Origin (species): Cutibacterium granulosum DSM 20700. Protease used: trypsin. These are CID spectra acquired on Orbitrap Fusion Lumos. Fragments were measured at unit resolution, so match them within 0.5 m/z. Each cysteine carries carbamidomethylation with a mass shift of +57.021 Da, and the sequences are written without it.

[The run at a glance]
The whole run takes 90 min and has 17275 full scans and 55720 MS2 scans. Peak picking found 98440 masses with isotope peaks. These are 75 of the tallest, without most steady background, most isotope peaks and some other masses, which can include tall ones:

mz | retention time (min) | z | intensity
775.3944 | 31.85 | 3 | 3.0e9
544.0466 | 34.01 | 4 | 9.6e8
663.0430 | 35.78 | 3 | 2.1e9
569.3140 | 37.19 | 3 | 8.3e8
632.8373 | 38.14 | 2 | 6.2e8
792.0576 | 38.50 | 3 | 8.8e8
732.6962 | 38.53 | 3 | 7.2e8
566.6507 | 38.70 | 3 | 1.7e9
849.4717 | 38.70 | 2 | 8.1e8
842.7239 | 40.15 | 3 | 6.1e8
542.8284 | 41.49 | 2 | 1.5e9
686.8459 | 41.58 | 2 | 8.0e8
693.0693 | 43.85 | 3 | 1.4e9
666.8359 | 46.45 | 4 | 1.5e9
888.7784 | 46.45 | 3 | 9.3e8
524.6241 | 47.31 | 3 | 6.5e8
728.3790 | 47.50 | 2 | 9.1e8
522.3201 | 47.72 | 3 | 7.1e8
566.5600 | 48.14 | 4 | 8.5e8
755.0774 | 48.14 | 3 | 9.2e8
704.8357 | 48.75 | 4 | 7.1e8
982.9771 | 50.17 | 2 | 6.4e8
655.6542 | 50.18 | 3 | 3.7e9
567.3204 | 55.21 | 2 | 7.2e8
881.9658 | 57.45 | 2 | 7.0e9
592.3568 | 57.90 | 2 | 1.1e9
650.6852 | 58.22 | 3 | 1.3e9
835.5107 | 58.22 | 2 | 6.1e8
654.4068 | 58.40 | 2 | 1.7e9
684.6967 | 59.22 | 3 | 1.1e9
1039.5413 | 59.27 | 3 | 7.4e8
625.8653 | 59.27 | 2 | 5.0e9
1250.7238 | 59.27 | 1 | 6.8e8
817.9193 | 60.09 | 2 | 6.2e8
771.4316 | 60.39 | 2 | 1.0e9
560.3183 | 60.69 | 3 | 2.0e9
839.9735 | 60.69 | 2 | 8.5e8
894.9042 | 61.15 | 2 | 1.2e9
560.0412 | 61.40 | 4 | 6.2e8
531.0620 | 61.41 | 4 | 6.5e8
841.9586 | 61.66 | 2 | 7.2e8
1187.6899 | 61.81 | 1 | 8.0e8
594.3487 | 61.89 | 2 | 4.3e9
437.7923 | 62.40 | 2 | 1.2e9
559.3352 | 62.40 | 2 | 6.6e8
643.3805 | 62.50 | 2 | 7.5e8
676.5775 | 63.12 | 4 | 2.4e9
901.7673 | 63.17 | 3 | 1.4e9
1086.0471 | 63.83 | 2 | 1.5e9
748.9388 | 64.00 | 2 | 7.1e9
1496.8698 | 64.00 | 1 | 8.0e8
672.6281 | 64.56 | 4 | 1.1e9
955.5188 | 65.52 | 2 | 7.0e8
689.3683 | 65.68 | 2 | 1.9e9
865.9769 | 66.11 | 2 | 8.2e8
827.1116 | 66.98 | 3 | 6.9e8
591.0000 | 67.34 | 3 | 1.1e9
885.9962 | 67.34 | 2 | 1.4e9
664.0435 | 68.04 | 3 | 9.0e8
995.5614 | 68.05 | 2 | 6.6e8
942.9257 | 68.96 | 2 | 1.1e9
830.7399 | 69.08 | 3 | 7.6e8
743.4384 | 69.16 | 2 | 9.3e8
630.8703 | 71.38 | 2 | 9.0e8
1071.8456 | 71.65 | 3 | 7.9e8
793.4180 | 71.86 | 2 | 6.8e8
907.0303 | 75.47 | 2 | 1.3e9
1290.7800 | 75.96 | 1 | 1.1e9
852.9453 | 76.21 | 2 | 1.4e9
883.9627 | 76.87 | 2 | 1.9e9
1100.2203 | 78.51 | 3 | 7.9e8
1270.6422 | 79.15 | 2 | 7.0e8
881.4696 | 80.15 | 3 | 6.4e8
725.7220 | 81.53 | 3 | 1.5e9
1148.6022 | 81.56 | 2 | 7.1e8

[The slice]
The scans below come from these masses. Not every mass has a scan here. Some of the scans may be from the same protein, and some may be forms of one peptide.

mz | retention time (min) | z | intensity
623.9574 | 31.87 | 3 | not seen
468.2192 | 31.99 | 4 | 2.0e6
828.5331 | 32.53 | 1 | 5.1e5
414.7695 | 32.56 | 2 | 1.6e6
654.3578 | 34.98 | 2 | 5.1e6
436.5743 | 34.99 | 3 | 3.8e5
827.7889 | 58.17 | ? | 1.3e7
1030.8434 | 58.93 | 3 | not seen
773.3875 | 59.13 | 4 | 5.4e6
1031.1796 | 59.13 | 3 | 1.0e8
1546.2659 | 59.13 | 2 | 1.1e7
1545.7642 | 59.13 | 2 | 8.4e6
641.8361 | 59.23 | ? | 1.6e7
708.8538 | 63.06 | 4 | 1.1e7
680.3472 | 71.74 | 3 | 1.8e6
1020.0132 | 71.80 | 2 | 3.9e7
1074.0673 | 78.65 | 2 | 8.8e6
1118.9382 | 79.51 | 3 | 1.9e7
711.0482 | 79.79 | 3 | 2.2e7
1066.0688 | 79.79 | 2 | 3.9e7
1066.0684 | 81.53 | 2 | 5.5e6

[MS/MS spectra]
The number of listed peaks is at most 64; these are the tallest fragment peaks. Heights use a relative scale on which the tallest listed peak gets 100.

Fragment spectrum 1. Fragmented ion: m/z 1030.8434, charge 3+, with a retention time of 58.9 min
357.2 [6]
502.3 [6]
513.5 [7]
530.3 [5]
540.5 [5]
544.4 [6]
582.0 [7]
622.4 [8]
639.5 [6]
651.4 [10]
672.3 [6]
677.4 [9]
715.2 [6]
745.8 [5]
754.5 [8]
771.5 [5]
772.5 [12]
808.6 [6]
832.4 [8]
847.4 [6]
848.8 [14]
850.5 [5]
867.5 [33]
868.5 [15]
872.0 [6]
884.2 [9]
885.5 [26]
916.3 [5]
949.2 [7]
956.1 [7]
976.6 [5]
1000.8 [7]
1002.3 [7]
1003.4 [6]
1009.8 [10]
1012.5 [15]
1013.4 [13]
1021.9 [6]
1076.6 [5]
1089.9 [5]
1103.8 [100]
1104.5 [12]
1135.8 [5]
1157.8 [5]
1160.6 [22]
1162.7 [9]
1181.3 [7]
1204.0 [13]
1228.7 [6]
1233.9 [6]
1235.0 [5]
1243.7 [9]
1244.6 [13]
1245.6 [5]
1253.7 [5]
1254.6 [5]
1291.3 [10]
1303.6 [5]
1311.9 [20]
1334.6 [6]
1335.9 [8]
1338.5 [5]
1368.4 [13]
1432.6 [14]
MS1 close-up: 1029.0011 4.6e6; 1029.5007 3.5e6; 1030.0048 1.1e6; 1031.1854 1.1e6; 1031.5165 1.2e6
Plausible peptides:
1. VQQIDTSIPTGVYAQFHGPSYETPAEVR | 90%
Marked peaks:
357.2 [6] <none>
502.3 [6] <none>
513.5 [7] <none>
530.3 [5] <none>
540.5 [5] <none>
544.4 [6] <none>
582.0 [7] <none>
622.4 [8] <none>
639.5 [6] <none>
651.4 [10] <y17^3+>
672.3 [6] <y6>
677.4 [9] <none>
715.2 [6] <none>
745.8 [5] <none>
754.5 [8] <b7-H2O>
771.5 [5] <none>
772.5 [12] <b7>
808.6 [6] <none>
832.4 [8] <none>
847.4 [6] <none>
848.8 [14] <none>
850.5 [5] <none>
867.5 [33] <b8-H2O>
868.5 [15] <none>
872.0 [6] <none>
884.2 [9] <none>
885.5 [26] <b8>
916.3 [5] <none>
949.2 [7] <none>
956.1 [7] <none>
976.6 [5] <none>
1000.8 [7] <none>
1002.3 [7] <none>
1003.4 [6] <none>
1009.8 [10] <none>
1012.5 [15] <none>
1013.4 [13] <none>
1021.9 [6] <none>
1076.6 [5] <none>
1089.9 [5] <none>
1103.8 [100] <y20^2+>
1104.5 [12] <none>
1135.8 [5] <none>
1157.8 [5] <none>
1160.6 [22] <none>
1162.7 [9] <none>
1181.3 [7] <none>
1204.0 [13] <y22^2+>
1228.7 [6] <none>
1233.9 [6] <none>
1235.0 [5] <none>
1243.7 [9] <none>
1244.6 [13] <none>
1245.6 [5] <none>
1253.7 [5] <none>
1254.6 [5] <none>
1291.3 [10] <none>
1303.6 [5] <none>
1311.9 [20] <y24^2+>
1334.6 [6] <none>
1335.9 [8] <none>
1338.5 [5] <none>
1368.4 [13] <y25^2+>
1432.6 [14] <y26^2+>

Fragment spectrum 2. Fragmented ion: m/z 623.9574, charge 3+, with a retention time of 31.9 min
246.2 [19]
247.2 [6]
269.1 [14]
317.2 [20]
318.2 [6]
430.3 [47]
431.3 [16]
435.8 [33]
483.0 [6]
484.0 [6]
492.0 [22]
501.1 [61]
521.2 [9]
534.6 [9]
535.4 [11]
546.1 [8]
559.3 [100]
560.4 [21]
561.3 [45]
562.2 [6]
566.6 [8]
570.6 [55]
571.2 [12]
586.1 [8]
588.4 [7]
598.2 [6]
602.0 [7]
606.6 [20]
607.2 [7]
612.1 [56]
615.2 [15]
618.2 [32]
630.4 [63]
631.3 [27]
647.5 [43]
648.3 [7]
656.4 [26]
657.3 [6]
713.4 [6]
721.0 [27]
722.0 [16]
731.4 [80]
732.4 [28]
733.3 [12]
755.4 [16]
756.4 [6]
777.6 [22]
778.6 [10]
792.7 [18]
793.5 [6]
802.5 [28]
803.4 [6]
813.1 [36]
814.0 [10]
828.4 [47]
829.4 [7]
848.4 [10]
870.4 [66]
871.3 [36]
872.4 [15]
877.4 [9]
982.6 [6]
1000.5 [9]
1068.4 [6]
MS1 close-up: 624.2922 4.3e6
Plausible peptides:
1. MHHDFSDPTATAELAAR | 99%
Marked peaks:
246.2 [19] <y2>
247.2 [6] <none>
269.1 [14] <b2>
317.2 [20] <y3>
318.2 [6] <none>
430.3 [47] <y4>
431.3 [16] <y4 M+1>
435.8 [33] <b7^2+>
483.0 [6] <none>
484.0 [6] <none>
492.0 [22] <none>
501.1 [61] <y10^2+>
521.2 [9] <b4>
534.6 [9] <b9^2+ or y15^3+>
535.4 [11] <none>
546.1 [8] <none>
559.3 [100] <y5>
560.4 [21] <y5 M+1>
561.3 [45] <b10-H2O^2+>
562.2 [6] <none>
566.6 [8] <none>
570.6 [55] <b10^2+>
571.2 [12] <none>
586.1 [8] <none>
588.4 [7] <none>
598.2 [6] <none>
602.0 [7] <y12^2+>
606.6 [20] <none>
607.2 [7] <none>
612.1 [56] <none>
615.2 [15] <none>
618.2 [32] <prec-H2O^3+>
630.4 [63] <y6>
631.3 [27] <y6 M+1>
647.5 [43] <b12-H2O^2+>
648.3 [7] <none>
656.4 [26] <b12^2+>
657.3 [6] <none>
713.4 [6] <y7-H2O>
721.0 [27] <b13^2+>
722.0 [16] <none>
731.4 [80] <y7>
732.4 [28] <y7 M+1>
733.3 [12] <none>
755.4 [16] <b6>
756.4 [6] <b6 M+1>
777.6 [22] <b14^2+>
778.6 [10] <none>
792.7 [18] <none>
793.5 [6] <none>
802.5 [28] <y8>
803.4 [6] <y8 M+1>
813.1 [36] <b15^2+>
814.0 [10] <none>
828.4 [47] <none>
829.4 [7] <none>
848.4 [10] <b16^2+>
870.4 [66] <b7 or y16^2+>
871.3 [36] <none>
872.4 [15] <none>
877.4 [9] <none>
982.6 [6] <y10-H2O>
1000.5 [9] <y10>
1068.4 [6] <b9>

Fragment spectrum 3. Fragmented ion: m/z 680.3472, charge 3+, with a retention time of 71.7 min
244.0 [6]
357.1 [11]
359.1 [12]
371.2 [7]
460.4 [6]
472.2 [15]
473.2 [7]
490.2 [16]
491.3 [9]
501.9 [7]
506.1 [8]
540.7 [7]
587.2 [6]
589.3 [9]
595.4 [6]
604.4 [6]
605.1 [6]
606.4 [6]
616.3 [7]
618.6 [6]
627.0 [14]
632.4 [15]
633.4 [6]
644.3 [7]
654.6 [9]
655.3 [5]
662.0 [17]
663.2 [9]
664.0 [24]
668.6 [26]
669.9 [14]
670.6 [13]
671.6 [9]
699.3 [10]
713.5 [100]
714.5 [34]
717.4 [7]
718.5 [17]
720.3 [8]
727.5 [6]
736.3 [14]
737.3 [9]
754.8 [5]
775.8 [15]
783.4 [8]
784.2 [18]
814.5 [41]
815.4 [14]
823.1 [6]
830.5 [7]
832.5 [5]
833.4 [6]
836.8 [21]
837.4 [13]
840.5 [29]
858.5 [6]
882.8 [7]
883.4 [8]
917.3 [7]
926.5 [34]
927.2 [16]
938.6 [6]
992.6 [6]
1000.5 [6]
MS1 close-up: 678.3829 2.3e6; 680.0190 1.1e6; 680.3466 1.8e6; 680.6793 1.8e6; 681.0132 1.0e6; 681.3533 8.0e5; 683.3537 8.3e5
Plausible peptides:
1. GATFIDMTTTWTPELVQK | 99%
Marked peaks:
244.0 [6] <none>
357.1 [11] <y3-NH3 or y6^2+>
359.1 [12] <b4-H2O>
371.2 [7] <none>
460.4 [6] <none>
472.2 [15] <b5-H2O>
473.2 [7] <none>
490.2 [16] <b5>
491.3 [9] <none>
501.9 [7] <none>
506.1 [8] <none>
540.7 [7] <none>
587.2 [6] <b6-H2O>
589.3 [9] <none>
595.4 [6] <none>
604.4 [6] <none>
605.1 [6] <none>
606.4 [6] <none>
616.3 [7] <y5>
618.6 [6] <none>
627.0 [14] <none>
632.4 [15] <none>
633.4 [6] <none>
644.3 [7] <none>
654.6 [9] <none>
655.3 [5] <none>
662.0 [17] <none>
663.2 [9] <none>
664.0 [24] <b12^2+>
668.6 [26] <none>
669.9 [14] <none>
670.6 [13] <none>
671.6 [9] <none>
699.3 [10] <none>
713.5 [100] <y6>
714.5 [34] <y6 M+1>
717.4 [7] <none>
718.5 [17] <none>
720.3 [8] <none>
727.5 [6] <none>
736.3 [14] <b7>
737.3 [9] <none>
754.8 [5] <none>
775.8 [15] <y13^2+>
783.4 [8] <none>
784.2 [18] <none>
814.5 [41] <y7>
815.4 [14] <y7 M+1>
823.1 [6] <none>
830.5 [7] <none>
832.5 [5] <none>
833.4 [6] <b15^2+>
836.8 [21] <none>
837.4 [13] <b8>
840.5 [29] <none>
858.5 [6] <none>
882.8 [7] <none>
883.4 [8] <none>
917.3 [7] <none>
926.5 [34] <none>
927.2 [16] <none>
938.6 [6] <none>
992.6 [6] <none>
1000.5 [6] <y8>

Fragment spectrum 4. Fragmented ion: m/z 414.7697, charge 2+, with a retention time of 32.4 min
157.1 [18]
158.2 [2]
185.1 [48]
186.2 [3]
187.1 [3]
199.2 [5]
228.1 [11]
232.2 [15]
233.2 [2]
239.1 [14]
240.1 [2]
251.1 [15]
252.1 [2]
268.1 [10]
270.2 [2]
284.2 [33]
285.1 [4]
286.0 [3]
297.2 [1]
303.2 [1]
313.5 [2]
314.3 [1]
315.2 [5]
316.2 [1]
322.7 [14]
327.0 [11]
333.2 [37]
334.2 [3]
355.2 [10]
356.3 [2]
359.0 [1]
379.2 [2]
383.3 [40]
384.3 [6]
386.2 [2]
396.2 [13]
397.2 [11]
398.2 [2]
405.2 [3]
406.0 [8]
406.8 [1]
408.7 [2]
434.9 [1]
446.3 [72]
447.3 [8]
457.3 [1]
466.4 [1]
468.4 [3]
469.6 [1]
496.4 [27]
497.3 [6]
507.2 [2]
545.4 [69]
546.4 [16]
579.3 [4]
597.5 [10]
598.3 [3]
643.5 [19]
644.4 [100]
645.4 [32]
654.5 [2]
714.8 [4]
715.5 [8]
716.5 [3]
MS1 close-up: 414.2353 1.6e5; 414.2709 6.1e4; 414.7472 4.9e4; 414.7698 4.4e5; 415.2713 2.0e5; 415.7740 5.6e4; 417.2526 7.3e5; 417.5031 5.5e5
Plausible peptides:
1. IAVVLTGR | 99%
Marked peaks:
157.1 [18] <y1-H2O or a2>
158.2 [2] <none>
185.1 [48] <b2>
186.2 [3] <none>
187.1 [3] <none>
199.2 [5] <none>
228.1 [11] <none>
232.2 [15] <y2>
233.2 [2] <none>
239.1 [14] <none>
240.1 [2] <none>
251.1 [15] <none>
252.1 [2] <none>
268.1 [10] <none>
270.2 [2] <none>
284.2 [33] <b3>
285.1 [4] <none>
286.0 [3] <none>
297.2 [1] <none>
303.2 [1] <none>
313.5 [2] <none>
314.3 [1] <none>
315.2 [5] <y3-H2O>
316.2 [1] <none>
322.7 [14] <y6^2+>
327.0 [11] <none>
333.2 [37] <y3>
334.2 [3] <none>
355.2 [10] <none>
356.3 [2] <none>
359.0 [1] <none>
379.2 [2] <none>
383.3 [40] <b4>
384.3 [6] <b4 M+1>
386.2 [2] <none>
396.2 [13] <none>
397.2 [11] <none>
398.2 [2] <none>
405.2 [3] <none>
406.0 [8] <prec-H2O^2+>
406.8 [1] <none>
408.7 [2] <none>
434.9 [1] <none>
446.3 [72] <y4>
447.3 [8] <y4 M+1>
457.3 [1] <none>
466.4 [1] <none>
468.4 [3] <a5>
469.6 [1] <none>
496.4 [27] <b5>
497.3 [6] <b5 M+1>
507.2 [2] <none>
545.4 [69] <y5>
546.4 [16] <y5 M+1>
579.3 [4] <b6-H2O>
597.5 [10] <b6>
598.3 [3] <b6 M+1>
643.5 [19] <none>
644.4 [100] <y6>
645.4 [32] <y6 M+1>
654.5 [2] <b7>
714.8 [4] <none>
715.5 [8] <y7>
716.5 [3] <y7 M+1>

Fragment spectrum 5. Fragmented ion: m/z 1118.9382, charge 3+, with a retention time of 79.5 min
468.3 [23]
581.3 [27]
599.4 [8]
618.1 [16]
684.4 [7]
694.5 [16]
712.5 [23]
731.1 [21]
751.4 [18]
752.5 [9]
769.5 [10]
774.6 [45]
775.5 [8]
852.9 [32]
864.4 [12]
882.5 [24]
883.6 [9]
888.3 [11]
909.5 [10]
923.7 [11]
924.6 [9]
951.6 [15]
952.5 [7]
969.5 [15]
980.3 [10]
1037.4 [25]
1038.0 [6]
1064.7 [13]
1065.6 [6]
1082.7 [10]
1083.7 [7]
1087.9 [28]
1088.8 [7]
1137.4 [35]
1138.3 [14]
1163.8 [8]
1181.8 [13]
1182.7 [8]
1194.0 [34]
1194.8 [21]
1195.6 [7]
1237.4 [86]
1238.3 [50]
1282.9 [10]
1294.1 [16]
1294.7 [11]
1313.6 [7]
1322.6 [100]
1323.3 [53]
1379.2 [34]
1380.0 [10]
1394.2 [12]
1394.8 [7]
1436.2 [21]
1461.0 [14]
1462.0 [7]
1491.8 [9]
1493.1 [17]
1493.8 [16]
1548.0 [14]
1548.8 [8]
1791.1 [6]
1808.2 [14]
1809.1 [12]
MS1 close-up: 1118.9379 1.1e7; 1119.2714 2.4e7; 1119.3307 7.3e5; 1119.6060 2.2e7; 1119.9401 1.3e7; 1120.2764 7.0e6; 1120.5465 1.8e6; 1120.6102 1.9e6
Plausible peptides:
1. EAGLDLLGLSLVTNLAAGVSPEPLDHAEVVAAGR | 99%
Marked peaks:
468.3 [23] <b5-H2O>
581.3 [27] <b6-H2O>
599.4 [8] <b6>
618.1 [16] <y12^2+>
684.4 [7] <none>
694.5 [16] <b7-H2O>
712.5 [23] <b7>
731.1 [21] <y14^2+>
751.4 [18] <b8-H2O>
752.5 [9] <b8-H2O M+1>
769.5 [10] <b8>
774.6 [45] <y15^2+>
775.5 [8] <none>
852.9 [32] <y17^2+>
864.4 [12] <b9-H2O>
882.5 [24] <b9>
883.6 [9] <b9 M+1>
888.3 [11] <y18^2+>
909.5 [10] <y9>
923.7 [11] <y19^2+>
924.6 [9] <none>
951.6 [15] <none>
952.5 [7] <none>
969.5 [15] <b10>
980.3 [10] <y20^2+>
1037.4 [25] <y21^2+>
1038.0 [6] <none>
1064.7 [13] <b11-H2O>
1065.6 [6] <b11-H2O M+1>
1082.7 [10] <b11>
1083.7 [7] <b11 M+1>
1087.9 [28] <y22^2+>
1088.8 [7] <none>
1137.4 [35] <y23^2+>
1138.3 [14] <none>
1163.8 [8] <b12-H2O>
1181.8 [13] <b12>
1182.7 [8] <b12 M+1>
1194.0 [34] <y24^2+>
1194.8 [21] <none>
1195.6 [7] <none>
1237.4 [86] <y25^2+>
1238.3 [50] <none>
1282.9 [10] <b13>
1294.1 [16] <y26^2+>
1294.7 [11] <none>
1313.6 [7] <none>
1322.6 [100] <y27^2+>
1323.3 [53] <none>
1379.2 [34] <y28^2+>
1380.0 [10] <none>
1394.2 [12] <none>
1394.8 [7] <none>
1436.2 [21] <none>
1461.0 [14] <y14>
1462.0 [7] <y14 M+1>
1491.8 [9] <none>
1493.1 [17] <y30^2+>
1493.8 [16] <none>
1548.0 [14] <y15>
1548.8 [8] <y15 M+1>
1791.1 [6] <b19-NH3>
1808.2 [14] <b19>
1809.1 [12] <b19 M+1>

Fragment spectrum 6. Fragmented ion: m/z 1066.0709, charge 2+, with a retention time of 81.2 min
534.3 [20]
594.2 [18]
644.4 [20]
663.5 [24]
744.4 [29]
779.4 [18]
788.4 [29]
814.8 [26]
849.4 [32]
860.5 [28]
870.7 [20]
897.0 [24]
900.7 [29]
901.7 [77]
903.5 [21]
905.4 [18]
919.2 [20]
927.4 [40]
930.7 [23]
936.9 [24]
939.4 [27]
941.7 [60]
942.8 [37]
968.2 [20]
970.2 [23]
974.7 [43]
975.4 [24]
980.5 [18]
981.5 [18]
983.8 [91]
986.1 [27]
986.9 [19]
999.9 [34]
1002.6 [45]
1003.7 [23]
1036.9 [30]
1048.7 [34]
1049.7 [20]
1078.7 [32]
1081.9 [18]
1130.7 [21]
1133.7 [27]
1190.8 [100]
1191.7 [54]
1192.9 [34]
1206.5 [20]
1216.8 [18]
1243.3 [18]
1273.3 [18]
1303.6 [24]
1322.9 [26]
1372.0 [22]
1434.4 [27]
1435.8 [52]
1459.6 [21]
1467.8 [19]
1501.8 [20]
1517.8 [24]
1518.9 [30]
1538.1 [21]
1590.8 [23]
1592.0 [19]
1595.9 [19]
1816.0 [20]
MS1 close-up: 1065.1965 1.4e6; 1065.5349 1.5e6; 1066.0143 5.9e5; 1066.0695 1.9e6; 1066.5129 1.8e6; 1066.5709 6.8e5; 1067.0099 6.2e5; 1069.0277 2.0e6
Plausible peptides:
1. MAGIIGADLVGMSTALEAIAAR | 90%
Marked peaks:
534.3 [20] <none>
594.2 [18] <none>
644.4 [20] <none>
663.5 [24] <none>
744.4 [29] <none>
779.4 [18] <none>
788.4 [29] <none>
814.8 [26] <y8 or y17-H2O^2+>
849.4 [32] <none>
860.5 [28] <none>
870.7 [20] <none>
897.0 [24] <none>
900.7 [29] <none>
901.7 [77] <none>
903.5 [21] <none>
905.4 [18] <none>
919.2 [20] <none>
927.4 [40] <none>
930.7 [23] <none>
936.9 [24] <y19^2+>
939.4 [27] <none>
941.7 [60] <b10>
942.8 [37] <b10 M+1>
968.2 [20] <none>
970.2 [23] <none>
974.7 [43] <none>
975.4 [24] <none>
980.5 [18] <b11-H2O>
981.5 [18] <none>
983.8 [91] <none>
986.1 [27] <none>
986.9 [19] <none>
999.9 [34] <none>
1002.6 [45] <y10>
1003.7 [23] <y10 M+1>
1036.9 [30] <none>
1048.7 [34] <none>
1049.7 [20] <none>
1078.7 [32] <none>
1081.9 [18] <none>
1130.7 [21] <none>
1133.7 [27] <y11>
1190.8 [100] <y12>
1191.7 [54] <y12 M+1>
1192.9 [34] <none>
1206.5 [20] <none>
1216.8 [18] <b13>
1243.3 [18] <none>
1273.3 [18] <none>
1303.6 [24] <none>
1322.9 [26] <none>
1372.0 [22] <none>
1434.4 [27] <none>
1435.8 [52] <none>
1459.6 [21] <none>
1467.8 [19] <none>
1501.8 [20] <b16>
1517.8 [24] <y15>
1518.9 [30] <none>
1538.1 [21] <none>
1590.8 [23] <none>
1592.0 [19] <none>
1595.9 [19] <none>
1816.0 [20] <none>

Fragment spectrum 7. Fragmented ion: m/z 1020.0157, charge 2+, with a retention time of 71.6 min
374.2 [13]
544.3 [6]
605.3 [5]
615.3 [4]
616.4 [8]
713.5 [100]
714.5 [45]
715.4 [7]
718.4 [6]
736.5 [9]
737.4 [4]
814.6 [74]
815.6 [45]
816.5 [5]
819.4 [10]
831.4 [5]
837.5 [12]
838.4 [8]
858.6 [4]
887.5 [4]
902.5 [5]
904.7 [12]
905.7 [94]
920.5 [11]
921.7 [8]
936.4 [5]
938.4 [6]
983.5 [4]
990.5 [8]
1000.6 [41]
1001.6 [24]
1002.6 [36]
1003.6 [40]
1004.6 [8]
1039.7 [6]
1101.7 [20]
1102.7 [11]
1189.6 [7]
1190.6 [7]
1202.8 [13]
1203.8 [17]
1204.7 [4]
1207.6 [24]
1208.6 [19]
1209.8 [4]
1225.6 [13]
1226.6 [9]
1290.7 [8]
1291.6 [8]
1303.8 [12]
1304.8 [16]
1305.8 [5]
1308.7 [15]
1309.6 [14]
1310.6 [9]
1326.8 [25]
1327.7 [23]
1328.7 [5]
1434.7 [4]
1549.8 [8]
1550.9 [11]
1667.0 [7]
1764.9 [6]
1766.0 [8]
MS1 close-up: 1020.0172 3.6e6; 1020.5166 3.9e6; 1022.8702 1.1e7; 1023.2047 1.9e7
Same neutral mass as scan 3, in a different charge state and at about the same time. The peaks in common include that scan's b7, b8, y5, y6, y7 and y8.
Plausible peptides:
1. GATFIDMTTTWTPELVQK | 99%
Marked peaks:
374.2 [13] <y3>
544.3 [6] <none>
605.3 [5] <b6>
615.3 [4] <none>
616.4 [8] <y5>
713.5 [100] <y6>
714.5 [45] <y6 M+1>
715.4 [7] <none>
718.4 [6] <b7-H2O>
736.5 [9] <b7>
737.4 [4] <b7 M+1>
814.6 [74] <y7>
815.6 [45] <y7 M+1>
816.5 [5] <none>
819.4 [10] <b8-H2O>
831.4 [5] <none>
837.5 [12] <b8>
838.4 [8] <b8 M+1>
858.6 [4] <none>
887.5 [4] <none>
902.5 [5] <none>
904.7 [12] <none>
905.7 [94] <y15^2+>
920.5 [11] <b9-H2O>
921.7 [8] <b9-H2O M+1>
936.4 [5] <none>
938.4 [6] <b9>
983.5 [4] <y8-NH3>
990.5 [8] <none>
1000.6 [41] <y8>
1001.6 [24] <y8 M+1>
1002.6 [36] <none>
1003.6 [40] <none>
1004.6 [8] <none>
1039.7 [6] <b10>
1101.7 [20] <y9>
1102.7 [11] <y9 M+1>
1189.6 [7] <none>
1190.6 [7] <none>
1202.8 [13] <y10>
1203.8 [17] <none>
1204.7 [4] <none>
1207.6 [24] <b11-H2O>
1208.6 [19] <b11-H2O M+1>
1209.8 [4] <none>
1225.6 [13] <b11>
1226.6 [9] <b11 M+1>
1290.7 [8] <none>
1291.6 [8] <none>
1303.8 [12] <y11>
1304.8 [16] <none>
1305.8 [5] <none>
1308.7 [15] <b12-H2O>
1309.6 [14] <b12-H2O M+1>
1310.6 [9] <none>
1326.8 [25] <b12>
1327.7 [23] <b12 M+1>
1328.7 [5] <none>
1434.7 [4] <y12>
1549.8 [8] <y13>
1550.9 [11] <none>
1667.0 [7] <none>
1764.9 [6] <b16>
1766.0 [8] <b16 M+1>

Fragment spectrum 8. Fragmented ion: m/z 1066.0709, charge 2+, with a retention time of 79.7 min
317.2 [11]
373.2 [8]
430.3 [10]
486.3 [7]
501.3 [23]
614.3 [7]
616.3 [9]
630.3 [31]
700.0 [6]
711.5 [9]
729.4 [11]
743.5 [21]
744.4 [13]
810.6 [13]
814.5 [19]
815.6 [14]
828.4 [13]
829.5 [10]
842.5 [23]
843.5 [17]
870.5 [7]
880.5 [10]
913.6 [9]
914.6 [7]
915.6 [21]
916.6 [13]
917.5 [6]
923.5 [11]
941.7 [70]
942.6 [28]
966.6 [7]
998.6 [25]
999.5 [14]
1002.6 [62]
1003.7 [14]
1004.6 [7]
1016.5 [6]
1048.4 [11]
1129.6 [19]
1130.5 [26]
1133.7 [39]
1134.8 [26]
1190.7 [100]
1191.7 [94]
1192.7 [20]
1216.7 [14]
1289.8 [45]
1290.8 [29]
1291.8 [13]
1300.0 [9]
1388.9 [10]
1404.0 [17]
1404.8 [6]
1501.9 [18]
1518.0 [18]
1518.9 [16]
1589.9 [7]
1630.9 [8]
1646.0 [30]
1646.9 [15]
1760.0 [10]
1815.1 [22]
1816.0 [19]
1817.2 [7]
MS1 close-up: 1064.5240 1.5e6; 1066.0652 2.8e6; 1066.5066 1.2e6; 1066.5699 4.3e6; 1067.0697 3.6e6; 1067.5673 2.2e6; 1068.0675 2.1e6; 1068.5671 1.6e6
The same precursor as scan 6, but 2 min earlier. The peaks in common include that scan's b10, b13, b16, y10, y11, y12 and y15.
Plausible peptides:
1. MAGIIGADLVGMSTALEAIAAR | 99%
Marked peaks:
317.2 [11] <y3>
373.2 [8] <b4>
430.3 [10] <y4>
486.3 [7] <b5>
501.3 [23] <y5>
614.3 [7] <b7>
616.3 [9] <none>
630.3 [31] <y6>
700.0 [6] <none>
711.5 [9] <b8-H2O>
729.4 [11] <b8>
743.5 [21] <y7>
744.4 [13] <y7 M+1>
810.6 [13] <none>
814.5 [19] <y8 or a9>
815.6 [14] <none>
828.4 [13] <none>
829.5 [10] <none>
842.5 [23] <b9>
843.5 [17] <none>
870.5 [7] <none>
880.5 [10] <none>
913.6 [9] <a10>
914.6 [7] <none>
915.6 [21] <y9>
916.6 [13] <y9 M+1>
917.5 [6] <none>
923.5 [11] <b10-H2O>
941.7 [70] <b10>
942.6 [28] <b10 M+1>
966.6 [7] <none>
998.6 [25] <b11>
999.5 [14] <b11 M+1>
1002.6 [62] <y10>
1003.7 [14] <y10 M+1>
1004.6 [7] <none>
1016.5 [6] <none>
1048.4 [11] <none>
1129.6 [19] <b12>
1130.5 [26] <none>
1133.7 [39] <y11>
1134.8 [26] <y11 M+1>
1190.7 [100] <y12>
1191.7 [94] <y12 M+1>
1192.7 [20] <none>
1216.7 [14] <b13>
1289.8 [45] <y13>
1290.8 [29] <y13 M+1>
1291.8 [13] <none>
1300.0 [9] <none>
1388.9 [10] <b15>
1404.0 [17] <none>
1404.8 [6] <none>
1501.9 [18] <b16>
1518.0 [18] <y15>
1518.9 [16] <y15 M+1>
1589.9 [7] <none>
1630.9 [8] <b17>
1646.0 [30] <y17>
1646.9 [15] <y17 M+1>
1760.0 [10] <none>
1815.1 [22] <b19>
1816.0 [19] <b19 M+1>
1817.2 [7] <none>

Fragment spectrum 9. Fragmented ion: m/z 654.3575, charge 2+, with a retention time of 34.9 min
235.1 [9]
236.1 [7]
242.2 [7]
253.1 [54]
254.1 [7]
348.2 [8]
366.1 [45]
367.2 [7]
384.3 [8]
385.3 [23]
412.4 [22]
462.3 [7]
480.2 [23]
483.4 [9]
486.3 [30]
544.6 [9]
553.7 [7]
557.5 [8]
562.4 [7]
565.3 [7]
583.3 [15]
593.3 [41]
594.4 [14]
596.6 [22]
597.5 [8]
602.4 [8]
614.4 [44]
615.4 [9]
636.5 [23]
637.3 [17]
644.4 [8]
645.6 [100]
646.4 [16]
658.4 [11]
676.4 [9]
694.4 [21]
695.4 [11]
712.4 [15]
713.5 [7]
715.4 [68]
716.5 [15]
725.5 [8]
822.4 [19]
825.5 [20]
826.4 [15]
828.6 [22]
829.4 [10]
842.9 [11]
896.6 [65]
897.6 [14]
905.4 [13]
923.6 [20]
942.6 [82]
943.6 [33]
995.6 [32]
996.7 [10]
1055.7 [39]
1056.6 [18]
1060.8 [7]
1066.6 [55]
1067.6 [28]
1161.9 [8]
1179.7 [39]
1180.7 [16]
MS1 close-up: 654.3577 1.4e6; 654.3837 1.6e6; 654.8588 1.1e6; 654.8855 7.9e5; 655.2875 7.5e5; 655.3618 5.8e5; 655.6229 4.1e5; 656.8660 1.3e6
Plausible peptides:
1. DHINLTGATPLR | 99%
Marked peaks:
235.1 [9] <b2-H2O>
236.1 [7] <none>
242.2 [7] <none>
253.1 [54] <b2>
254.1 [7] <none>
348.2 [8] <b3-H2O>
366.1 [45] <b3>
367.2 [7] <none>
384.3 [8] <none>
385.3 [23] <y3>
412.4 [22] <none>
462.3 [7] <none>
480.2 [23] <b4>
483.4 [9] <none>
486.3 [30] <y4>
544.6 [9] <none>
553.7 [7] <none>
557.5 [8] <y5>
562.4 [7] <none>
565.3 [7] <a5>
583.3 [15] <none>
593.3 [41] <b5>
594.4 [14] <b5 M+1>
596.6 [22] <none>
597.5 [8] <none>
602.4 [8] <none>
614.4 [44] <y6>
615.4 [9] <y6 M+1>
636.5 [23] <none>
637.3 [17] <none>
644.4 [8] <none>
645.6 [100] <prec-H2O^2+>
646.4 [16] <none>
658.4 [11] <none>
676.4 [9] <b6-H2O>
694.4 [21] <b6>
695.4 [11] <b6 M+1>
712.4 [15] <none>
713.5 [7] <none>
715.4 [68] <y7>
716.5 [15] <y7 M+1>
725.5 [8] <none>
822.4 [19] <b8>
825.5 [20] <none>
826.4 [15] <none>
828.6 [22] <y8>
829.4 [10] <y8 M+1>
842.9 [11] <none>
896.6 [65] <none>
897.6 [14] <none>
905.4 [13] <b9-H2O>
923.6 [20] <b9>
942.6 [82] <y9>
943.6 [33] <y9 M+1>
995.6 [32] <none>
996.7 [10] <none>
1055.7 [39] <y10>
1056.6 [18] <y10 M+1>
1060.8 [7] <none>
1066.6 [55] <none>
1067.6 [28] <none>
1161.9 [8] <none>
1179.7 [39] <none>
1180.7 [16] <none>

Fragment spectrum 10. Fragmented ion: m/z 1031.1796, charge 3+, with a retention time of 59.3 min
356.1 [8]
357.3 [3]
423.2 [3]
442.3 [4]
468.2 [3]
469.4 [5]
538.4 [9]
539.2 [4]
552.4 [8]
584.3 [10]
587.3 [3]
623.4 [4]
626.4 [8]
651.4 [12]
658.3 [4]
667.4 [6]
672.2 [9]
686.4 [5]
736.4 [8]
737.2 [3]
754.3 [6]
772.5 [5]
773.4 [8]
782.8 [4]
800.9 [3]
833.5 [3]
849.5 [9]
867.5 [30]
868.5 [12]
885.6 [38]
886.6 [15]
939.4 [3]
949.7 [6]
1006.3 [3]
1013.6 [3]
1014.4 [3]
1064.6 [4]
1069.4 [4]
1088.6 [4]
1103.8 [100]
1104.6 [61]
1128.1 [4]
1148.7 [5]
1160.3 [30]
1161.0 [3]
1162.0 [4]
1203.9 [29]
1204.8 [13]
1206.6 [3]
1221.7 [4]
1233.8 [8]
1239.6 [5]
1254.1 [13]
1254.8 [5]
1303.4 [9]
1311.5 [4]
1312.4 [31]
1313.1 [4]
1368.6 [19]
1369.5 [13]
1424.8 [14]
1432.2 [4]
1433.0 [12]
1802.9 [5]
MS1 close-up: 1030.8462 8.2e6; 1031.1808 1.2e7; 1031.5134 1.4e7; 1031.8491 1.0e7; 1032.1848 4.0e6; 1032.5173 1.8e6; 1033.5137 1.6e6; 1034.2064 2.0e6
Plausible peptides:
1. VQQIDTSIPTGVYAQFHGPSYETPAEVR isolated at M+1 | 85%
Marked peaks:
356.1 [8] <b3>
357.3 [3] <none>
423.2 [3] <none>
442.3 [4] <none>
468.2 [3] <none>
469.4 [5] <b4>
538.4 [9] <none>
539.2 [4] <none>
552.4 [8] <none>
584.3 [10] <b5>
587.3 [3] <none>
623.4 [4] <none>
626.4 [8] <none>
651.4 [12] <y17^3+>
658.3 [4] <none>
667.4 [6] <b6-H2O>
672.2 [9] <y6 or y12^2+>
686.4 [5] <none>
736.4 [8] <y20^3+>
737.2 [3] <none>
754.3 [6] <b7-H2O>
772.5 [5] <b7>
773.4 [8] <none>
782.8 [4] <none>
800.9 [3] <none>
833.5 [3] <none>
849.5 [9] <none>
867.5 [30] <b8-H2O>
868.5 [12] <none>
885.6 [38] <b8>
886.6 [15] <b8 M+1>
939.4 [3] <none>
949.7 [6] <none>
1006.3 [3] <none>
1013.6 [3] <none>
1014.4 [3] <none>
1064.6 [4] <none>
1069.4 [4] <none>
1088.6 [4] <none>
1103.8 [100] <y20^2+>
1104.6 [61] <none>
1128.1 [4] <none>
1148.7 [5] <y10>
1160.3 [30] <y21^2+>
1161.0 [3] <none>
1162.0 [4] <none>
1203.9 [29] <y22^2+>
1204.8 [13] <none>
1206.6 [3] <none>
1221.7 [4] <b12-H2O>
1233.8 [8] <none>
1239.6 [5] <b12>
1254.1 [13] <y23^2+>
1254.8 [5] <none>
1303.4 [9] <none>
1311.5 [4] <none>
1312.4 [31] <none>
1313.1 [4] <none>
1368.6 [19] <y25^2+>
1369.5 [13] <none>
1424.8 [14] <none>
1432.2 [4] <y26^2+>
1433.0 [12] <none>
1802.9 [5] <none>

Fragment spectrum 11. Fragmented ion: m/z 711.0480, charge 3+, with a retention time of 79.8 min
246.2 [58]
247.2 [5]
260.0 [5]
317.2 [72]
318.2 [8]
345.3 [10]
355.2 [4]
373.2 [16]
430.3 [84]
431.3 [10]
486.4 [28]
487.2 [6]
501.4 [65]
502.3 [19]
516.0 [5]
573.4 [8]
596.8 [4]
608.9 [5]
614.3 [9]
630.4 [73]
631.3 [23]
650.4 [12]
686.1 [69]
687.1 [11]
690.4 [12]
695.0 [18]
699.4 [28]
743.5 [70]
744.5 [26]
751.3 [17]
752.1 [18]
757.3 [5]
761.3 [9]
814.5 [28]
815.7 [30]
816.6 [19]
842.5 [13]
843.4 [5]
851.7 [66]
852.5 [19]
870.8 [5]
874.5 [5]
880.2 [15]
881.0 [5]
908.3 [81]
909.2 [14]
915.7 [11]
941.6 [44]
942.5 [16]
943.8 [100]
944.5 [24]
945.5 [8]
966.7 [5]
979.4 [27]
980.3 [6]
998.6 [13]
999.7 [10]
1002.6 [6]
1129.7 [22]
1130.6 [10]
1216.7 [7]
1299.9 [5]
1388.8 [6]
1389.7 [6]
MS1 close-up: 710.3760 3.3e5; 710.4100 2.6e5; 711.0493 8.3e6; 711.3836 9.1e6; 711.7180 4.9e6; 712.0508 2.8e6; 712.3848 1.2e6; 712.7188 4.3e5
The same neutral mass as scan 6, in a different charge state. The peaks in common include scan 6's b10, b13 and y10.
Plausible peptides:
1. MAGIIGADLVGMSTALEAIAAR | 99%
Marked peaks:
246.2 [58] <y2>
247.2 [5] <none>
260.0 [5] <b3>
317.2 [72] <y3>
318.2 [8] <none>
345.3 [10] <a4>
355.2 [4] <b4-H2O>
373.2 [16] <b4>
430.3 [84] <y4>
431.3 [10] <y4 M+1>
486.4 [28] <b5>
487.2 [6] <b5 M+1>
501.4 [65] <y5>
502.3 [19] <y5 M+1>
516.0 [5] <none>
573.4 [8] <none>
596.8 [4] <none>
608.9 [5] <b13^2+>
614.3 [9] <b7>
630.4 [73] <y6>
631.3 [23] <y6 M+1>
650.4 [12] <b14-H2O^2+>
686.1 [69] <b15-H2O^2+>
687.1 [11] <none>
690.4 [12] <none>
695.0 [18] <b15^2+>
699.4 [28] <none>
743.5 [70] <y7>
744.5 [26] <y7 M+1>
751.3 [17] <none>
752.1 [18] <none>
757.3 [5] <none>
761.3 [9] <none>
814.5 [28] <y8>
815.7 [30] <none>
816.6 [19] <none>
842.5 [13] <b9>
843.4 [5] <b9 M+1>
851.7 [66] <b18^2+>
852.5 [19] <none>
870.8 [5] <none>
874.5 [5] <none>
880.2 [15] <y18^2+>
881.0 [5] <none>
908.3 [81] <b19^2+>
909.2 [14] <none>
915.7 [11] <y9>
941.6 [44] <b10>
942.5 [16] <b10 M+1>
943.8 [100] <b20^2+>
944.5 [24] <none>
945.5 [8] <none>
966.7 [5] <none>
979.4 [27] <b21^2+>
980.3 [6] <none>
998.6 [13] <b11>
999.7 [10] <b11 M+1>
1002.6 [6] <y10>
1129.7 [22] <b12>
1130.6 [10] <b12 M+1>
1216.7 [7] <b13>
1299.9 [5] <none>
1388.8 [6] <b15>
1389.7 [6] <b15 M+1>

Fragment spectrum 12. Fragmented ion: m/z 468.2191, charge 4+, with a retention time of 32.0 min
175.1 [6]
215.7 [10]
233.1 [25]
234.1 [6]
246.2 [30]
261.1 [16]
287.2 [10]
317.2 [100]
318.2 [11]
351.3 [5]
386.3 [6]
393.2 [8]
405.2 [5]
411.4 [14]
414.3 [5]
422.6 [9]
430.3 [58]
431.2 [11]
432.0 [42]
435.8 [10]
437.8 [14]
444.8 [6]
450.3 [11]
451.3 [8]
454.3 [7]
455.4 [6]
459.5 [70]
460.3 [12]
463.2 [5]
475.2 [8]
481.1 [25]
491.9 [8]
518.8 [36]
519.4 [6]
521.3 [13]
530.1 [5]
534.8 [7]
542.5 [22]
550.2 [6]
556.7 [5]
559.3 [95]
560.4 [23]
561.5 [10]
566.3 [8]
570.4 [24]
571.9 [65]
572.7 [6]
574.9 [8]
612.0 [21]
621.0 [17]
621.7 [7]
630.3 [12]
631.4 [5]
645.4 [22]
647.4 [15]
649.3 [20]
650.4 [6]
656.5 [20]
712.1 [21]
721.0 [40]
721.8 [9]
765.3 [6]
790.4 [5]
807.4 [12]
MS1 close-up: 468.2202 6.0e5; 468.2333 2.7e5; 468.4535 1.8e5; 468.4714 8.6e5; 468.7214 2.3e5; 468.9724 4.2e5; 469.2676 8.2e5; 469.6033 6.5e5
The same neutral mass as scan 2, at another charge and at about the same time. Shared peaks include that scan's b10^2+, b12^2+, b13^2+, y2, y3, y4, y5 and y6.
Plausible peptides:
1. MHHDFSDPTATAELAAR | 99%
Marked peaks:
175.1 [6] <y1>
215.7 [10] <y4^2+>
233.1 [25] <none>
234.1 [6] <none>
246.2 [30] <y2>
261.1 [16] <b4^2+>
287.2 [10] <none>
317.2 [100] <y3>
318.2 [11] <none>
351.3 [5] <none>
386.3 [6] <none>
393.2 [8] <none>
405.2 [5] <none>
411.4 [14] <none>
414.3 [5] <none>
422.6 [9] <none>
430.3 [58] <y4>
431.2 [11] <y4 M+1>
432.0 [42] <none>
435.8 [10] <b7^2+>
437.8 [14] <none>
444.8 [6] <none>
450.3 [11] <none>
451.3 [8] <none>
454.3 [7] <none>
455.4 [6] <none>
459.5 [70] <none>
460.3 [12] <none>
463.2 [5] <none>
475.2 [8] <b8-H2O^2+ or b13-H2O^3+>
481.1 [25] <none>
491.9 [8] <y10-H2O^2+>
518.8 [36] <b14^3+>
519.4 [6] <none>
521.3 [13] <b4>
530.1 [5] <none>
534.8 [7] <none>
542.5 [22] <none>
550.2 [6] <none>
556.7 [5] <none>
559.3 [95] <y5>
560.4 [23] <y5 M+1>
561.5 [10] <none>
566.3 [8] <none>
570.4 [24] <b10^2+>
571.9 [65] <none>
572.7 [6] <none>
574.9 [8] <none>
612.0 [21] <none>
621.0 [17] <b11^2+>
621.7 [7] <none>
630.3 [12] <y6>
631.4 [5] <y6 M+1>
645.4 [22] <none>
647.4 [15] <b12-H2O^2+>
649.3 [20] <none>
650.4 [6] <none>
656.5 [20] <b12^2+>
712.1 [21] <none>
721.0 [40] <b13^2+>
721.8 [9] <none>
765.3 [6] <none>
790.4 [5] <none>
807.4 [12] <none>

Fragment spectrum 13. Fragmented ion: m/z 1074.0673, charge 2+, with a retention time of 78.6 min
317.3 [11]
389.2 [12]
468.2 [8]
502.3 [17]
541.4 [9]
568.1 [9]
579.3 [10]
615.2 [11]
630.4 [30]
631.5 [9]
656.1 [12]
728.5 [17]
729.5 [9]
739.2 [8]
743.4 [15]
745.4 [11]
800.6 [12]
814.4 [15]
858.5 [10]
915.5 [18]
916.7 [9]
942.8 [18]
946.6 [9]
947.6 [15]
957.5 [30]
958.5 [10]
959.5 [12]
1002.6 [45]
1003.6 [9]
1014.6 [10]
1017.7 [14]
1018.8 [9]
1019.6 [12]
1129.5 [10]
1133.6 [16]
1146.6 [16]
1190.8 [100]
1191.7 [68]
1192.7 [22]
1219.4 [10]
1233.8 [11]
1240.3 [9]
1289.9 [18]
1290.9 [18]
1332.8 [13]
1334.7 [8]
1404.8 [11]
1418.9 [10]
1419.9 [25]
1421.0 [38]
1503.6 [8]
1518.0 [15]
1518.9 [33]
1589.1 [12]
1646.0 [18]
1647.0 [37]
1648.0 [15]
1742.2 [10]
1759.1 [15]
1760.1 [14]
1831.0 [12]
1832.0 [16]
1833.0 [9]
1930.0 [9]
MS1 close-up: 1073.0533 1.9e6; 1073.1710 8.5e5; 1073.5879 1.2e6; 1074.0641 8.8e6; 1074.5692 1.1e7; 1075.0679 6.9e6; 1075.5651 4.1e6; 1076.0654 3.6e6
Relative to scan 6, the neutral mass is about 15.99 Da heavier. The peaks in common include scan 6's y10, y11 and y12. Moved by the same mass: that scan's b10 to 957.5.
Plausible peptides:
1. M[+15.9949]AGIIGADLVGMSTALEAIAAR | 99%
Marked peaks:
317.3 [11] <y3>
389.2 [12] <b4>
468.2 [8] <none>
502.3 [17] <b5>
541.4 [9] <b6-H2O>
568.1 [9] <none>
579.3 [10] <none>
615.2 [11] <none>
630.4 [30] <y6 or b7>
631.5 [9] <none>
656.1 [12] <none>
728.5 [17] <none>
729.5 [9] <none>
739.2 [8] <none>
743.4 [15] <y7>
745.4 [11] <b8>
800.6 [12] <none>
814.4 [15] <y8>
858.5 [10] <b9>
915.5 [18] <y9>
916.7 [9] <none>
942.8 [18] <none>
946.6 [9] <none>
947.6 [15] <none>
957.5 [30] <b10>
958.5 [10] <b10 M+1>
959.5 [12] <none>
1002.6 [45] <y10>
1003.6 [9] <y10 M+1>
1014.6 [10] <b11>
1017.7 [14] <none>
1018.8 [9] <none>
1019.6 [12] <none>
1129.5 [10] <none>
1133.6 [16] <y11>
1146.6 [16] <none>
1190.8 [100] <y12>
1191.7 [68] <y12 M+1>
1192.7 [22] <none>
1219.4 [10] <none>
1233.8 [11] <none>
1240.3 [9] <none>
1289.9 [18] <y13>
1290.9 [18] <y13 M+1>
1332.8 [13] <none>
1334.7 [8] <none>
1404.8 [11] <b15>
1418.9 [10] <none>
1419.9 [25] <none>
1421.0 [38] <none>
1503.6 [8] <none>
1518.0 [15] <y15 or b16>
1518.9 [33] <none>
1589.1 [12] <none>
1646.0 [18] <y17>
1647.0 [37] <b17>
1648.0 [15] <b17 M+1>
1742.2 [10] <none>
1759.1 [15] <y18>
1760.1 [14] <y18 M+1>
1831.0 [12] <b19>
1832.0 [16] <b19 M+1>
1833.0 [9] <none>
1930.0 [9] <none>

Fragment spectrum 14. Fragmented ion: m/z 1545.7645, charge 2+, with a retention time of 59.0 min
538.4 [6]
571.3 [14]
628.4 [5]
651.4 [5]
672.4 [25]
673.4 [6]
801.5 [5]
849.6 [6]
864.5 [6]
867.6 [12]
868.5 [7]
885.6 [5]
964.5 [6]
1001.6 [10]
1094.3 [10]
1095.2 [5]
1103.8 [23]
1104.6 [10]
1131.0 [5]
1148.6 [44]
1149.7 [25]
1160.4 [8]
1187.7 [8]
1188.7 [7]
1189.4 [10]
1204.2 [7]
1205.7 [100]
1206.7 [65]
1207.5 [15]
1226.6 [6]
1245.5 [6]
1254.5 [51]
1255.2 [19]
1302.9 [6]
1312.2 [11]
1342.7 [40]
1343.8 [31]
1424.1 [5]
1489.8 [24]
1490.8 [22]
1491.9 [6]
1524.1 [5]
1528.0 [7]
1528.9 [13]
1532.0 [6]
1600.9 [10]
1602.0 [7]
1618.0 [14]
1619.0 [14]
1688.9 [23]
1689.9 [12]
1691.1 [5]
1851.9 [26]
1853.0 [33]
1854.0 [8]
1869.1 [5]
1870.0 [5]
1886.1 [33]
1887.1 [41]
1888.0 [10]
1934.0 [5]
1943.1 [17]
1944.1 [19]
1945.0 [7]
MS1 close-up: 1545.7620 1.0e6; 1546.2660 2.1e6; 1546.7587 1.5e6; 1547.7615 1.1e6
The same neutral mass as scan 1, at another charge and at about the same time. The peaks in common include that scan's b8, y6 and y20^2+.
Plausible peptides:
1. VQQIDTSIPTGVYAQFHGPSYETPAEVR | 99%
Marked peaks:
538.4 [6] <none>
571.3 [14] <y5>
628.4 [5] <none>
651.4 [5] <none>
672.4 [25] <y6>
673.4 [6] <y6 M+1>
801.5 [5] <y7>
849.6 [6] <none>
864.5 [6] <none>
867.6 [12] <b8-H2O>
868.5 [7] <none>
885.6 [5] <b8>
964.5 [6] <none>
1001.6 [10] <none>
1094.3 [10] <none>
1095.2 [5] <none>
1103.8 [23] <y20^2+>
1104.6 [10] <none>
1131.0 [5] <none>
1148.6 [44] <y10>
1149.7 [25] <y10 M+1>
1160.4 [8] <y21^2+>
1187.7 [8] <y11-H2O>
1188.7 [7] <none>
1189.4 [10] <none>
1204.2 [7] <none>
1205.7 [100] <y11>
1206.7 [65] <y11 M+1>
1207.5 [15] <none>
1226.6 [6] <none>
1245.5 [6] <none>
1254.5 [51] <y23^2+>
1255.2 [19] <none>
1302.9 [6] <y24-H2O^2+>
1312.2 [11] <none>
1342.7 [40] <y12>
1343.8 [31] <y12 M+1>
1424.1 [5] <none>
1489.8 [24] <y13>
1490.8 [22] <y13 M+1>
1491.9 [6] <none>
1524.1 [5] <none>
1528.0 [7] <none>
1528.9 [13] <none>
1532.0 [6] <none>
1600.9 [10] <y14-NH3>
1602.0 [7] <none>
1618.0 [14] <y14>
1619.0 [14] <y14 M+1>
1688.9 [23] <y15>
1689.9 [12] <y15 M+1>
1691.1 [5] <none>
1851.9 [26] <y16>
1853.0 [33] <y16 M+1>
1854.0 [8] <none>
1869.1 [5] <b17-NH3>
1870.0 [5] <b17-NH3 M+1>
1886.1 [33] <b17>
1887.1 [41] <b17 M+1>
1888.0 [10] <none>
1934.0 [5] <y17-NH3>
1943.1 [17] <b18>
1944.1 [19] <b18 M+1>
1945.0 [7] <none>

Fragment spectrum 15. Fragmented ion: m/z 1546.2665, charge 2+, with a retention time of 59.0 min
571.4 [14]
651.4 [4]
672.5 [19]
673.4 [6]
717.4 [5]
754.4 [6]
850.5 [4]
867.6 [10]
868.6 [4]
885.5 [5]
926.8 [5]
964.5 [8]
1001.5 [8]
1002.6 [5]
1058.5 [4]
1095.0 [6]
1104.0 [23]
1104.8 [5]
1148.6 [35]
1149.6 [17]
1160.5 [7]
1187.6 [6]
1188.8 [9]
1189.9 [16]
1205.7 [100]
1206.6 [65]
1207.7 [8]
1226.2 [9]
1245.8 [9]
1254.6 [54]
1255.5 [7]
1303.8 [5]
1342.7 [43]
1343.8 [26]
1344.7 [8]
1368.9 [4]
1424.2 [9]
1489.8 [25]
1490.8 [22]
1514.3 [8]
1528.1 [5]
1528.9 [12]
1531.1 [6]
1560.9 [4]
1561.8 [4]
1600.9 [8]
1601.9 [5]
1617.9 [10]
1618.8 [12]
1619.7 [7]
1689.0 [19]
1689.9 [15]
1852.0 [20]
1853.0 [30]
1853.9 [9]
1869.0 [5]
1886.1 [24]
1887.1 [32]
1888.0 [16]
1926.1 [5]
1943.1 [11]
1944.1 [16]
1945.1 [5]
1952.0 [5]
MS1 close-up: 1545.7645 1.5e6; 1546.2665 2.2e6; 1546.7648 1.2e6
Against scan 14, this peptide measures about 1.00 Da heavier. Recurring here: scan 14's b8, y5, y6, y10, y11, y12, y13 and y23^2+.
Plausible peptides:
1. VQQIDTSIPTGVYAQ[+0.9840]FHGPSYETPAEVR | 75%
2. VQQIDTSIPTGVYAQFHGPSYETPAEVR isolated at M+1 | 15%
Marked peaks (first sequence):
571.4 [14] <y5>
651.4 [4] <none>
672.5 [19] <y6>
673.4 [6] <y6 M+1>
717.4 [5] <none>
754.4 [6] <b7-H2O>
850.5 [4] <none>
867.6 [10] <b8-H2O>
868.6 [4] <none>
885.5 [5] <b8>
926.8 [5] <none>
964.5 [8] <none>
1001.5 [8] <none>
1002.6 [5] <none>
1058.5 [4] <none>
1095.0 [6] <none>
1104.0 [23] <none>
1104.8 [5] <none>
1148.6 [35] <y10>
1149.6 [17] <y10 M+1>
1160.5 [7] <none>
1187.6 [6] <y11-H2O>
1188.8 [9] <none>
1189.9 [16] <none>
1205.7 [100] <y11>
1206.6 [65] <y11 M+1>
1207.7 [8] <none>
1226.2 [9] <none>
1245.8 [9] <y23-H2O^2+>
1254.6 [54] <y23^2+>
1255.5 [7] <none>
1303.8 [5] <none>
1342.7 [43] <y12>
1343.8 [26] <y12 M+1>
1344.7 [8] <none>
1368.9 [4] <y25^2+>
1424.2 [9] <none>
1489.8 [25] <y13>
1490.8 [22] <y13 M+1>
1514.3 [8] <none>
1528.1 [5] <none>
1528.9 [12] <none>
1531.1 [6] <none>
1560.9 [4] <none>
1561.8 [4] <none>
1600.9 [8] <y14-H2O>
1601.9 [5] <none>
1617.9 [10] <none>
1618.8 [12] <y14>
1619.7 [7] <y14 M+1>
1689.0 [19] <none>
1689.9 [15] <none>
1852.0 [20] <none>
1853.0 [30] <y16>
1853.9 [9] <y16 M+1>
1869.0 [5] <b17-H2O>
1886.1 [24] <none>
1887.1 [32] <b17>
1888.0 [16] <b17 M+1>
1926.1 [5] <b18-H2O>
1943.1 [11] <none>
1944.1 [16] <b18>
1945.1 [5] <b18 M+1>
1952.0 [5] <y17>

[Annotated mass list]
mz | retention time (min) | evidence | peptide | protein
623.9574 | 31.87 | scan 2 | MHHDFSDPTATAELAAR | Purine nucleoside phosphorylase (A0A9X5R3X9)
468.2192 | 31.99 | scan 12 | MHHDFSDPTATAELAAR | Purine nucleoside phosphorylase (A0A9X5R3X9)
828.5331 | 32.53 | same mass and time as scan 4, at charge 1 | IAVVLTGR | Purine nucleoside phosphorylase (A0A9X5R3X9)
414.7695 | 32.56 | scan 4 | IAVVLTGR | Purine nucleoside phosphorylase (A0A9X5R3X9)
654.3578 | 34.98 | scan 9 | DHINLTGATPLR | Purine nucleoside phosphorylase (A0A9X5R3X9)
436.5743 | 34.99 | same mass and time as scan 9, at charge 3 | DHINLTGATPLR | Purine nucleoside phosphorylase (A0A9X5R3X9)
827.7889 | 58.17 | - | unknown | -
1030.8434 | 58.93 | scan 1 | VQQIDTSIPTGVYAQFHGPSYETPAEVR | Purine nucleoside phosphorylase (A0A9X5R3X9)
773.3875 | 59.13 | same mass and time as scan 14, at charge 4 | VQQIDTSIPTGVYAQFHGPSYETPAEVR | Purine nucleoside phosphorylase (A0A9X5R3X9)
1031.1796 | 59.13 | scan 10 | VQQIDTSIPTGVYAQFHGPSYETPAEVR isolated at M+1 | Purine nucleoside phosphorylase (A0A9X5R3X9)
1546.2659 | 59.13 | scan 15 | VQQIDTSIPTGVYAQ[+0.9840]FHGPSYETPAEVR (uncertain) | Purine nucleoside phosphorylase (A0A9X5R3X9)
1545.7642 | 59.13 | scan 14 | VQQIDTSIPTGVYAQFHGPSYETPAEVR | Purine nucleoside phosphorylase (A0A9X5R3X9)
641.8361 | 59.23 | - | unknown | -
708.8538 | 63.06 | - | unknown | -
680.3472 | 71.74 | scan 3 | GATFIDMTTTWTPELVQK | Purine nucleoside phosphorylase (A0A9X5R3X9)
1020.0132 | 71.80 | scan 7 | GATFIDMTTTWTPELVQK | Purine nucleoside phosphorylase (A0A9X5R3X9)
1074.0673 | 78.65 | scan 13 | M[+15.9949]AGIIGADLVGMSTALEAIAAR | Purine nucleoside phosphorylase (A0A9X5R3X9)
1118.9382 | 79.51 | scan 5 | EAGLDLLGLSLVTNLAAGVSPEPLDHAEVVAAGR | Purine nucleoside phosphorylase (A0A9X5R3X9)
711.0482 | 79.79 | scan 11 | MAGIIGADLVGMSTALEAIAAR | Purine nucleoside phosphorylase (A0A9X5R3X9)
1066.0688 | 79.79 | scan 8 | MAGIIGADLVGMSTALEAIAAR | Purine nucleoside phosphorylase (A0A9X5R3X9)
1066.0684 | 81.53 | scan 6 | MAGIIGADLVGMSTALEAIAAR | Purine nucleoside phosphorylase (A0A9X5R3X9)

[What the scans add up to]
- Scans 1, 2, 3, 4, 5, 6, 7, 8, 9, 10, 11, 12, 13, 14 and 15: 7 peptides of Purine nucleoside phosphorylase (L860_02205, A0A9X5R3X9). These scans cover residues 1-17, 82-89 and 139-252 of its 269 residues.